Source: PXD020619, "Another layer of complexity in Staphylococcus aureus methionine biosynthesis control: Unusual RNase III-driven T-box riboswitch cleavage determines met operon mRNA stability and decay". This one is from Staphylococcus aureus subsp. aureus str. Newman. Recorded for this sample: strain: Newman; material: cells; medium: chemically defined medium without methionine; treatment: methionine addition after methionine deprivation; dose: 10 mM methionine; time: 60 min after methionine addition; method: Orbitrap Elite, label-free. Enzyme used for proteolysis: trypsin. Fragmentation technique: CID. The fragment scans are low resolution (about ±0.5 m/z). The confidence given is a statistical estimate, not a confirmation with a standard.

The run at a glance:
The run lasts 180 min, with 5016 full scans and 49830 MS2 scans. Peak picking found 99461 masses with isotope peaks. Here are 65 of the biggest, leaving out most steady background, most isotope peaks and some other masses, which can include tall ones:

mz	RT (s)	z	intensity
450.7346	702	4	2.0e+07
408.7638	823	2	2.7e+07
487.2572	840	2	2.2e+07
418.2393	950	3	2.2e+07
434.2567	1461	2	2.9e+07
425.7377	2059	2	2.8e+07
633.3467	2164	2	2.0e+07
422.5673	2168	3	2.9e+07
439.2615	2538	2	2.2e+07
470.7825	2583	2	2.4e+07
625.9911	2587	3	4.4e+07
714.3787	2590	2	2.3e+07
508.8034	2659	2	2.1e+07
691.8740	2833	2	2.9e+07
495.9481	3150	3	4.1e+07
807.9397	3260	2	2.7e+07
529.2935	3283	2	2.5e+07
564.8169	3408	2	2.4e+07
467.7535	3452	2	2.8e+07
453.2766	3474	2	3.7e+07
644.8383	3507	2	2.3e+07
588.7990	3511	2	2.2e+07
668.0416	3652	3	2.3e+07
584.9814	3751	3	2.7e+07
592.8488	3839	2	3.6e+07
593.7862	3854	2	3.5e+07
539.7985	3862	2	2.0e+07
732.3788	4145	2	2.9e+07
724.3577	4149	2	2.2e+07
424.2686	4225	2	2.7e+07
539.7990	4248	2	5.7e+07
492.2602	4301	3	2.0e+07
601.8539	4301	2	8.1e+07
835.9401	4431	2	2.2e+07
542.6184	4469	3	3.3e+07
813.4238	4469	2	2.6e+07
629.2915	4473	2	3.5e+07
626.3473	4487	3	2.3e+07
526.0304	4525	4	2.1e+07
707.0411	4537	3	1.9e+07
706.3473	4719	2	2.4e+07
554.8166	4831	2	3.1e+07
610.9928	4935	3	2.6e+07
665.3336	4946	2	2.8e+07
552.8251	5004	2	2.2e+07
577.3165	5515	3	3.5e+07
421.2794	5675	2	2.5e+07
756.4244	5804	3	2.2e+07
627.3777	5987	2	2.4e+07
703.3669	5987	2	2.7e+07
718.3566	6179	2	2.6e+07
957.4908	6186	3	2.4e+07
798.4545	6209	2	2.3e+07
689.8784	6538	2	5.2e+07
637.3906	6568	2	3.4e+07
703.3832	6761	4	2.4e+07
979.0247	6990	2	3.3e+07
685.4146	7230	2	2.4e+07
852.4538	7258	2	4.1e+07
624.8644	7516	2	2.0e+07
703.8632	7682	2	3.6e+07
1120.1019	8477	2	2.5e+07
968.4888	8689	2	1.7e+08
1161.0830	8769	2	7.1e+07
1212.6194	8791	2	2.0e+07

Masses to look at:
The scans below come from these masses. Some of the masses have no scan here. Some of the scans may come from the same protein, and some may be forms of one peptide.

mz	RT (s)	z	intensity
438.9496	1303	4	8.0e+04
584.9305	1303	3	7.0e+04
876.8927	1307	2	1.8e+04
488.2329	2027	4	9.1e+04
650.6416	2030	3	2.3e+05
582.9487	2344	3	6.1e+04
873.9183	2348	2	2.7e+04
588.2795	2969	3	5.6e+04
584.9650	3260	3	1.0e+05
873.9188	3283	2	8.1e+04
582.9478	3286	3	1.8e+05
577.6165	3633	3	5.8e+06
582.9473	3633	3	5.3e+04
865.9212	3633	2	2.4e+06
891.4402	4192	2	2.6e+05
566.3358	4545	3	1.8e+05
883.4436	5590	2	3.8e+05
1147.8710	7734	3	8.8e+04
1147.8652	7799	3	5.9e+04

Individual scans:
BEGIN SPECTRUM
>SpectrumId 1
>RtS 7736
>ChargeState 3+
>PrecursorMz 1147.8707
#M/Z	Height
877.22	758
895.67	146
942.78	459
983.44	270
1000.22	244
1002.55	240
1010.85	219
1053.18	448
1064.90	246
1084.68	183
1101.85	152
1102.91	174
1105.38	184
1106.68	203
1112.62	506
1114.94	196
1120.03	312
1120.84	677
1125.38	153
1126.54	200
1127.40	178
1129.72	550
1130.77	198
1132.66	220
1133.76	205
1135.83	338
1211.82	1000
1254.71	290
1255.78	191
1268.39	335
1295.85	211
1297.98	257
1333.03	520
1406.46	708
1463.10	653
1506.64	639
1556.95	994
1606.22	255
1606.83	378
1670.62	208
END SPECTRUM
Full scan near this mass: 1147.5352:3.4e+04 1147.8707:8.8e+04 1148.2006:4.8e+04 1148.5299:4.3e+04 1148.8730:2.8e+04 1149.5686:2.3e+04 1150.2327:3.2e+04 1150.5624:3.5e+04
Explained peaks:
y14^2 877.22
y15^2 +M 942.78
y17^2 +ED 1064.90
y19^2 +MY 1211.82
y20^2 +I 1268.39
y21^2 +E 1333.03
y22^2 +M(+15.99) 1406.46
y23^2 +L 1463.10
y24^2 +S 1506.64
y26^2 +VT 1606.83
y27^3 +T 1105.38
b9-NH3 1002.55
b10-H2O 1132.66
b14-H2O 1670.62
Match: QTVTSLM(+15.99)EIMYEDMPQN(+0.98)LAEQYEIYKEK (low) / QTVTSLM(+15.99)EIMYEDMPQNLAEQ(+0.98)YEIYKEK (very low) / QTVTSLM(+15.99)EIMYEDMPQ(+0.98)NLAEQYEIYKEK (very low) / QTVTSLM(+15.99)EIMYEDMPQNLAEQYEIYKEK via the M+1 peak (very low)
Source protein: Pyruvate dehydrogenase E1 component subunit alpha (pdhA, P60089)

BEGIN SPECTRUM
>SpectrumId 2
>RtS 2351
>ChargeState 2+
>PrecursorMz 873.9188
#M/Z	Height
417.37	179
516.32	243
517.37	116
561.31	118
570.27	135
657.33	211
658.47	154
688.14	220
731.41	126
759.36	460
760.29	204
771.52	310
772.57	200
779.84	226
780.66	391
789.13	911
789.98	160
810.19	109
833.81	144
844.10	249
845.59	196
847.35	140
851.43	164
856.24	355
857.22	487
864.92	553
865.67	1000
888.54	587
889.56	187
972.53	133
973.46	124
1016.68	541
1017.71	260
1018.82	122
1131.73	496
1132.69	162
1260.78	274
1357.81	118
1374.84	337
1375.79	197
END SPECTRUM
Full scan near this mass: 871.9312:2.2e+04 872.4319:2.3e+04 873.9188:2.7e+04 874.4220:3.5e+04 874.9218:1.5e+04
Explained peaks:
y3 +IER 417.37
y4 +V 516.32
y6 +NE 759.36
y7 +E 888.54
y8 +K 1016.68
y9 +D 1131.73
y10 +E 1260.78
y11 +N 1374.84
y11^2 688.14
y12^2 +W(+15.99) 789.13
y13^2 +L 845.59
b6 731.41
y11-NH3 1357.81
precursor-H2O^2 864.92
y6 iso1 760.29
y7 iso1 889.56
y8 iso1 1017.71
y9 iso1 1132.69
y11 iso1 1375.79
Match: GLW(+15.99)NEDKENEVIER (fairly high)
Source protein: Pyruvate dehydrogenase E1 component subunit alpha (pdhA, P60089)

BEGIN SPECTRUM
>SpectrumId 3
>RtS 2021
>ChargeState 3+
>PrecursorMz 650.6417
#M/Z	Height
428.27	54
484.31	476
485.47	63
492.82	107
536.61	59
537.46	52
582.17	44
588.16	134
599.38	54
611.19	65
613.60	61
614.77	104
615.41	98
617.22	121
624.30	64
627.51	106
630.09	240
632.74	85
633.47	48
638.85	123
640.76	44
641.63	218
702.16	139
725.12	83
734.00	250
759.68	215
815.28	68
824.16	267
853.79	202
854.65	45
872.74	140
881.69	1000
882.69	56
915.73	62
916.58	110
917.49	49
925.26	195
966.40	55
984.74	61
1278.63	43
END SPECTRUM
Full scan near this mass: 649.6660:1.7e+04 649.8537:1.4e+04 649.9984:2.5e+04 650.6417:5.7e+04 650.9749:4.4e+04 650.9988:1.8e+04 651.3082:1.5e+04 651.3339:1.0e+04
Explained peaks:
y4 484.31
y5 +D 599.38
y7^2 +KK 428.27
y8 +E 984.74
y8^2 492.82
y11^2 +AEW(+31.99) 702.16
y12^2 +D 759.68
y13^2 +E 824.16
y14^2 +D 881.69
y14^3 588.16
y15^2 +S 925.26
y15^3 617.22
b8 966.40
b12^2 734.00
y4 iso1 485.47
Match: TSDEDAEW(+31.99)EKKDPLVR (fairly high)
Source protein: Pyruvate dehydrogenase E1 component subunit alpha (pdhA, P60089)

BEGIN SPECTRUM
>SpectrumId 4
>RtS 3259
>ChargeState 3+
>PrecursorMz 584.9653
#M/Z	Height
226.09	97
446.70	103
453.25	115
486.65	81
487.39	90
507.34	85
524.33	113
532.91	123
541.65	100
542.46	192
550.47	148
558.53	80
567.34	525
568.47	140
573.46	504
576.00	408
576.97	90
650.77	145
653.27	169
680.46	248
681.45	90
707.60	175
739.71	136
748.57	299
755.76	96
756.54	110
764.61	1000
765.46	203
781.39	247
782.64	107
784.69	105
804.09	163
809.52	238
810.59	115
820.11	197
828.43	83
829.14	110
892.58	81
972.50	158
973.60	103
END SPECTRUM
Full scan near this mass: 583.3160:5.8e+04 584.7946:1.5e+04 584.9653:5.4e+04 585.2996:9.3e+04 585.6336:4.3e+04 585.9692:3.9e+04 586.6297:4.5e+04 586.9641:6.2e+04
Explained peaks:
y4 567.34
y5 +I 680.46
y6 +E 809.52
y7 +Y 972.50
y7^2 486.65
y10^2 +AEQ 650.77
y11^2 +L 707.60
y12^2 +N 764.61
y13^2 +Q 828.43
b2 +PQ 226.09
b4 +NL 453.25
b5 +A 524.33
b6 +E 653.27
b7 +Q 781.39
b12^2 739.71
b13^2 +E 804.09
y4 iso1 568.47
y5 iso1 681.45
y6 iso1 810.59
y7 iso1 973.60
Match: PQNLAEQYEIYKEK (high)
Source protein: Pyruvate dehydrogenase E1 component subunit alpha (pdhA, P60089)

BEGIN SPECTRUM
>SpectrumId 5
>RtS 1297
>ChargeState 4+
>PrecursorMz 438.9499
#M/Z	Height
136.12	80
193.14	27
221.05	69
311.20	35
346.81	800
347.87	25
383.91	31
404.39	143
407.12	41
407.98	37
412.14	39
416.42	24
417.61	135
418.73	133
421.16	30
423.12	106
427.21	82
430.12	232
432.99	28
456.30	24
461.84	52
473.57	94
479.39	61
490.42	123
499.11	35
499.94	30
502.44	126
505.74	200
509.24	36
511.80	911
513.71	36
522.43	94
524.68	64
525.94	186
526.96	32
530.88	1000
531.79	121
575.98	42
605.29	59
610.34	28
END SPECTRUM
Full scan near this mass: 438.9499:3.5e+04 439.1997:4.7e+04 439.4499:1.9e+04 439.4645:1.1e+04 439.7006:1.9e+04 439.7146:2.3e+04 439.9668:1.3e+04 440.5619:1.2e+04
Explained peaks:
y5^2 346.81
y6^2 +D 404.39
y7^2 +D 461.84
y8^2 +G 490.42
y9^2 +A 525.94
y13^3 511.80
y14^3 +G 530.88
b2 +YG 221.05
b8^2 416.42
b10-H2O^2 522.43
a2 193.14
a4 427.21
b9^2 or y12-H2O^3 473.57
Match: YGPHTM(+15.99)AGDDPTRYR (high)
Source protein: Pyruvate dehydrogenase E1 component subunit alpha (pdhA, P60089)

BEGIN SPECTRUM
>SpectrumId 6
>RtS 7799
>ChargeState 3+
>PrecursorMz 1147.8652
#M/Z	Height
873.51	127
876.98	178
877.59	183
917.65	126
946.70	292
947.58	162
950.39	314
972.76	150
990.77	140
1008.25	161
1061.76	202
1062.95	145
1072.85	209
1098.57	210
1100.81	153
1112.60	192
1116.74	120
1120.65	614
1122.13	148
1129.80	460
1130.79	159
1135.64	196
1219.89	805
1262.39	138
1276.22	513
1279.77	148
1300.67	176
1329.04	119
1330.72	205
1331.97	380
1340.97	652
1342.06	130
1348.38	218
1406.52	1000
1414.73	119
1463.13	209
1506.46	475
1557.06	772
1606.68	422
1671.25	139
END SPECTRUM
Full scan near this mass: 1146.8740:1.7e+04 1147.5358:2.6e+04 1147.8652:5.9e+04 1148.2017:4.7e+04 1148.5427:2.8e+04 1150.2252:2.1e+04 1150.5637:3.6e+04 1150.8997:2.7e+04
Explained peaks:
y10 1300.67
y14^2 877.59
y17^2 +EDM(+15.99) 1072.85
y19^2 +MY 1219.89
y21^2 +EI 1340.97
y22^2 +M 1406.52
y23^2 +L 1463.13
y24^2 +S 1506.46
y25^2 +T 1557.06
y26^2 +V 1606.68
Match: QTVTSLMEIMYEDM(+15.99)PQN(+0.98)LAEQYEIYKEK (low) / QTVTSLMEIMYEDM(+15.99)PQ(+0.98)NLAEQYEIYKEK (very low) / QTVTSLMEIMYEDM(+15.99)PQNLAEQ(+0.98)YEIYKEK (very low)
Source protein: Pyruvate dehydrogenase E1 component subunit alpha (pdhA, P60089)

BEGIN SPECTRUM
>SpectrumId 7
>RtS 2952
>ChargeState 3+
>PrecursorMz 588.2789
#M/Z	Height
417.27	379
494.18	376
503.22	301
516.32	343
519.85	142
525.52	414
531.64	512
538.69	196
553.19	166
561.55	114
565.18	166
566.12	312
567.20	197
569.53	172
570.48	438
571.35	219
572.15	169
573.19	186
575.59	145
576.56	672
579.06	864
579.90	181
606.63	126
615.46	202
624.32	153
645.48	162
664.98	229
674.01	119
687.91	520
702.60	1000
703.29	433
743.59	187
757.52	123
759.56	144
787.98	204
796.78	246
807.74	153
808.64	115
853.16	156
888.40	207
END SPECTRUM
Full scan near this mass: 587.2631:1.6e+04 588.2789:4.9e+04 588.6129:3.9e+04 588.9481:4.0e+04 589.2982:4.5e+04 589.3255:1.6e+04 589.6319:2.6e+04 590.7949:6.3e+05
Relative to scan 2, this peptide measures about 15.99 Da heavier. The peaks in common include scan 2's y3, y4, y6, y7 and y11^2. Shifted by that mass, divided by the ion's charge: that scan's y12^2 to 796.78.
Explained peaks:
y3 +IER 417.27
y4 +V 516.32
y5 +E 645.48
y6 +N 759.56
y7 +E 888.40
y9^2 +DK 566.12
y11^2 +NE 687.91
y12^2 +W(+31.99) 796.78
y12^3 531.64
y13^3 +L 569.53
b4 503.22
b10^2 624.32
b11^2 +V 674.01
b11-H2O^2 664.98
Match: GLW(+31.99)NEDKENEVIER (fairly high)
Source protein: Pyruvate dehydrogenase E1 component subunit alpha (pdhA, P60089)

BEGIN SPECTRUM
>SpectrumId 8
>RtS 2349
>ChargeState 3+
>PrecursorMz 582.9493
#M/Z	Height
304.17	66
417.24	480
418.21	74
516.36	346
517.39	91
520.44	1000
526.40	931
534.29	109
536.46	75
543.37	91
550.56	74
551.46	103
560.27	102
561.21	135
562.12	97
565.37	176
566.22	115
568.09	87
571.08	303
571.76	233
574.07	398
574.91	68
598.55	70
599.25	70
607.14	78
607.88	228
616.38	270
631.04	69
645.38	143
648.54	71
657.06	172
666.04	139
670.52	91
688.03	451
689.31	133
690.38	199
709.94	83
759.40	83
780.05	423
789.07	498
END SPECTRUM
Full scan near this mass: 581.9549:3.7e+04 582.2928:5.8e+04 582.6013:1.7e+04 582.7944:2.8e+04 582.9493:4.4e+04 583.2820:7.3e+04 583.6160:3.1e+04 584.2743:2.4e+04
Same neutral mass as scan 2, in a different charge state and at about the same time. Recurring here: that scan's y3, y4, y6, y11^2 and y12^2.
Explained peaks:
y2 +ER 304.17
y3 +I 417.24
y4 +V 516.36
y5 +E 645.38
y6 +N 759.40
y10^2 631.04
y11^2 +N 688.03
y12^2 +W(+15.99) 789.07
y12^3 526.40
b11^2 666.04
b5-NH3 599.25
b11-H2O^2 657.06
b5 or b10^2 616.38
y3 iso1 418.21
y4 iso1 517.39
Match: GLW(+15.99)NEDKENEVIER (fairly high)
Source protein: Pyruvate dehydrogenase E1 component subunit alpha (pdhA, P60089)

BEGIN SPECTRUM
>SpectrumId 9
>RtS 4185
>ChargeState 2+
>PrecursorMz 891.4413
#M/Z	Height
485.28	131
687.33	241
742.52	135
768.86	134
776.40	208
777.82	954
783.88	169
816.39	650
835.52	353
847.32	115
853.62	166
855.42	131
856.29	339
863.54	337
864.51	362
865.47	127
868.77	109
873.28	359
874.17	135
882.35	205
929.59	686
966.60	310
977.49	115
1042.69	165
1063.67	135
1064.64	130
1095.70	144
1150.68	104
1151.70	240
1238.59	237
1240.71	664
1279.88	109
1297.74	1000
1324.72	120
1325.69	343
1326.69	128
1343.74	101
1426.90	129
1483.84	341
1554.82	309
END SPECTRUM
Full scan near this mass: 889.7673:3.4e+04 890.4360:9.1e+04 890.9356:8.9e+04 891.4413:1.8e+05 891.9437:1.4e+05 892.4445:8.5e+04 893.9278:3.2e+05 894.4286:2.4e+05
Explained peaks:
y5 687.33
y6 +E 816.39
y7 +I 929.59
y8 +L 1042.69
y10 +PT 1240.71
y11 +G 1297.74
y13 +GE 1483.84
y13^2 742.52
y14 +A 1554.82
y14^2 777.82
b5 485.28
b9 853.62
b10 +I 966.60
b11 +E 1095.70
b13 +TM(+15.99) 1343.74
b9-H2O 835.52
b13-H2O 1325.69
y12 or b14-H2O 1426.90
precursor-H2O^2 882.35
b13-H2O iso1 1326.69
Match: (+57.02)-AVAGEGPTLIETM(+15.99)TYR (medium)
Source protein: Pyruvate dehydrogenase E1 component subunit alpha (pdhA, P60089), if the peptide is right

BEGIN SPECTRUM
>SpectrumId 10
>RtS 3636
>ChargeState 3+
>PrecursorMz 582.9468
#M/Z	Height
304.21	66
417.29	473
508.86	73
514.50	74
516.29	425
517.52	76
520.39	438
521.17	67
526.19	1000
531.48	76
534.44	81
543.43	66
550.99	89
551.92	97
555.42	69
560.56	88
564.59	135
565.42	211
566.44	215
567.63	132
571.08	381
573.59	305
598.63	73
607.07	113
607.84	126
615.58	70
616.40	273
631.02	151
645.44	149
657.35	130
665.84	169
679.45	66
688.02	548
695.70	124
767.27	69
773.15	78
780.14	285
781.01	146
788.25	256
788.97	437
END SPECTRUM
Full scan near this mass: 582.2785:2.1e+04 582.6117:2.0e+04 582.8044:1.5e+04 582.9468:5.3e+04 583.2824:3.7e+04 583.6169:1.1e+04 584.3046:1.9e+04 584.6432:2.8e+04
Same neutral mass as scan 2, in a different charge state, but 21 min later. Shared peaks include scan 2's y3, y4, y11^2 and y12^2.
Explained peaks:
y2 +ER 304.21
y3 +I 417.29
y4 +V 516.29
y5 +E 645.44
y8^2 +KEN 508.86
y9^2 +D 566.44
y10^2 +E 631.02
y11^2 +N 688.02
y12^2 +W(+15.99) 788.97
b9^2 551.92
b11^2 +EV 665.84
y12-H2O^2 780.14
b5 or b10^2 616.40
Match: GLW(+15.99)NEDKENEVIER (medium)
Source protein: Pyruvate dehydrogenase E1 component subunit alpha (pdhA, P60089), if the peptide is right

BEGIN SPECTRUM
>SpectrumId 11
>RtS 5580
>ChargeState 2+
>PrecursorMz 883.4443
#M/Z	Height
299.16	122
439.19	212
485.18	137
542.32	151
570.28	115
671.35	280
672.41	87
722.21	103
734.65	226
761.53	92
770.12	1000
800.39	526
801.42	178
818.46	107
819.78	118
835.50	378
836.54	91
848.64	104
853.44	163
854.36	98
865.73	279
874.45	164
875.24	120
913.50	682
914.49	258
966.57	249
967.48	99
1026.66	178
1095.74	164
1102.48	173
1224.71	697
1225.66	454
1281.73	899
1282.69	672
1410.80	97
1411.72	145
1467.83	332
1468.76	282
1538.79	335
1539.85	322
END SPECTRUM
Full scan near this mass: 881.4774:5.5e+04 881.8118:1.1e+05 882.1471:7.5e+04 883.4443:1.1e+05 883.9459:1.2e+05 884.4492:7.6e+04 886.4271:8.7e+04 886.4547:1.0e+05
Explained peaks:
y3 +TYR 439.19
y4 +M 570.28
y5 +T 671.35
y6 +E 800.39
y7 +I 913.50
y8 +L 1026.66
y10 +PT 1224.71
y11 +G 1281.73
y12 +E 1410.80
y13 +G 1467.83
y13^2 734.65
y14 +A 1538.79
y14^2 770.12
y15^2 +V 819.78
b3 +(+57.02)-AVA 299.16
b5 +GE 485.18
b6 +G 542.32
b9 +PTL 853.44
b10 +I 966.57
b11 +E 1095.74
b9-H2O 835.50
precursor-H2O^2 874.45
y5 iso1 672.41
y6 iso1 801.42
b9-H2O iso1 836.54
b9 iso1 854.36
y7 iso1 914.49
b10 iso1 967.48
y10 iso1 1225.66
y11 iso1 1282.69
y13 iso1 1468.76
y14 iso1 1539.85
Match: (+57.02)-AVAGEGPTLIETMTYR (medium)
Source protein: Pyruvate dehydrogenase E1 component subunit alpha (pdhA, P60089), if the peptide is right

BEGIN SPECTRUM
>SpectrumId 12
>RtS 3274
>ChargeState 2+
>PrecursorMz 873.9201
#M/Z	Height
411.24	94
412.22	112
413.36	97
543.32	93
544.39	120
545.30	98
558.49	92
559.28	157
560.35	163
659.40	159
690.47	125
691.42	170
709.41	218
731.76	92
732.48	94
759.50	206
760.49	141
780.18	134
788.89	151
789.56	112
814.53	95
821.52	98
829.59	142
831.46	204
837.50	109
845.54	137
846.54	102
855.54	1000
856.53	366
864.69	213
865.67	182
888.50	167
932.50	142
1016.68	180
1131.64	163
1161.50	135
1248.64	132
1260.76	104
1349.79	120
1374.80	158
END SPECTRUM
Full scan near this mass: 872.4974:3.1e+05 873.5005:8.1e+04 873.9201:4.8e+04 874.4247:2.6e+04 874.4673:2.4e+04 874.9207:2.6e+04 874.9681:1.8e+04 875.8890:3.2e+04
The same precursor as scan 2, but 15 min later. Recurring here: scan 2's y6, y7, y8, y9, y10, y11, y12^2 and y13^2.
Explained peaks:
y6 759.50
y7 +E 888.50
y8 +K 1016.68
y9 +D 1131.64
y10 +E 1260.76
y11 +N 1374.80
y12^2 +W(+15.99) 788.89
y13^2 +L 845.54
a7 831.46
Match: GLW(+15.99)NEDKENEVIER (fairly high)
Source protein: Pyruvate dehydrogenase E1 component subunit alpha (pdhA, P60089)

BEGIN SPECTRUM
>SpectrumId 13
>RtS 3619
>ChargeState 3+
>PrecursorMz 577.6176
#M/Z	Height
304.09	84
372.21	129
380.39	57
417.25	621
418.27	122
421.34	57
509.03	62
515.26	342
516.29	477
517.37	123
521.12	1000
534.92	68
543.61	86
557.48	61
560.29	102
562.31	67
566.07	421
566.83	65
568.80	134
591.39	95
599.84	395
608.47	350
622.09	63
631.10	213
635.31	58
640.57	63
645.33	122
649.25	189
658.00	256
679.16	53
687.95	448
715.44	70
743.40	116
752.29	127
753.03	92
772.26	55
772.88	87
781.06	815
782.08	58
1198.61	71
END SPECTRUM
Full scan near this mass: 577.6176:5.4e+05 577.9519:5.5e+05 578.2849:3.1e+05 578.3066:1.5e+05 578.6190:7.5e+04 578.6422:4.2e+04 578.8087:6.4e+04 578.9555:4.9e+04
Compared with scan 2, the neutral mass is about 15.99 Da lighter. Shared peaks include that scan's y3, y4 and y11^2. Shifted by that mass, divided by the ion's charge: scan 2's b6 to 715.44, y12^2 to 781.06.
Explained peaks:
y2 +ER 304.09
y3 +I 417.25
y4 +V 516.29
y5 +E 645.33
y6^2 +N 380.39
y8^2 +KE 509.03
y9^2 +D 566.07
y10^2 +E 631.10
y11^2 +N 687.95
y12^2 +W 781.06
y12^3 521.12
b6 715.44
b9^2 +KEN 543.61
b10^2 +E 608.47
b11^2 +V 658.00
y9-H2O^2 557.48
b9-H2O^2 534.92
b11-NH3^2 or b11-H2O^2 649.25
y3 iso1 418.27
y4 iso1 517.37
Match: GLWNEDKENEVIER (high)
Source protein: Pyruvate dehydrogenase E1 component subunit alpha (pdhA, P60089)

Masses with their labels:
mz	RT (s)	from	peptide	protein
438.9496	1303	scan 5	YGPHTM(+15.99)AGDDPTRYR	pdhA
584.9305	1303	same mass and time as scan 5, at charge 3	YGPHTM(+15.99)AGDDPTRYR	pdhA
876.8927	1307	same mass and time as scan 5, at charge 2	YGPHTM(+15.99)AGDDPTRYR	pdhA
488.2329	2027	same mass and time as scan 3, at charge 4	TSDEDAEW(+31.99)EKKDPLVR	pdhA
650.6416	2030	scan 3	TSDEDAEW(+31.99)EKKDPLVR	pdhA
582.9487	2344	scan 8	GLW(+15.99)NEDKENEVIER	pdhA
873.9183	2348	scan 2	GLW(+15.99)NEDKENEVIER	pdhA
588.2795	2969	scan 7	GLW(+31.99)NEDKENEVIER	pdhA
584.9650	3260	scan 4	PQNLAEQYEIYKEK	pdhA
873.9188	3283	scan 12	GLW(+15.99)NEDKENEVIER	pdhA
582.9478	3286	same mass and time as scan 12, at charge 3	GLW(+15.99)NEDKENEVIER	pdhA
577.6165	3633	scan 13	GLWNEDKENEVIER	pdhA
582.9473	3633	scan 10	GLW(+15.99)NEDKENEVIER (uncertain)	pdhA, if the peptide is right
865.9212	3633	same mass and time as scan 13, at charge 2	GLWNEDKENEVIER	pdhA
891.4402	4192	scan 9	(+57.02)-AVAGEGPTLIETM(+15.99)TYR (uncertain)	pdhA, if the peptide is right
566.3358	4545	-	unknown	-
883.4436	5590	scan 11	(+57.02)-AVAGEGPTLIETMTYR (uncertain)	pdhA, if the peptide is right
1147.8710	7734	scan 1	QTVTSLM(+15.99)EIMYEDMPQN(+0.98)LAEQYEIYKEK (uncertain)	pdhA
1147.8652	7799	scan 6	QTVTSLMEIMYEDM(+15.99)PQN(+0.98)LAEQYEIYKEK (uncertain)	pdhA

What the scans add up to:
- Scans 1, 2, 3, 4, 5, 6, 7, 8, 12 and 13: 5 peptides of Pyruvate dehydrogenase E1 component subunit alpha (pdhA, P60089). These scans cover residues 270-300, 309-322 and 340-367 of its 370 residues. Scans 9, 10 and 11 may belong here too.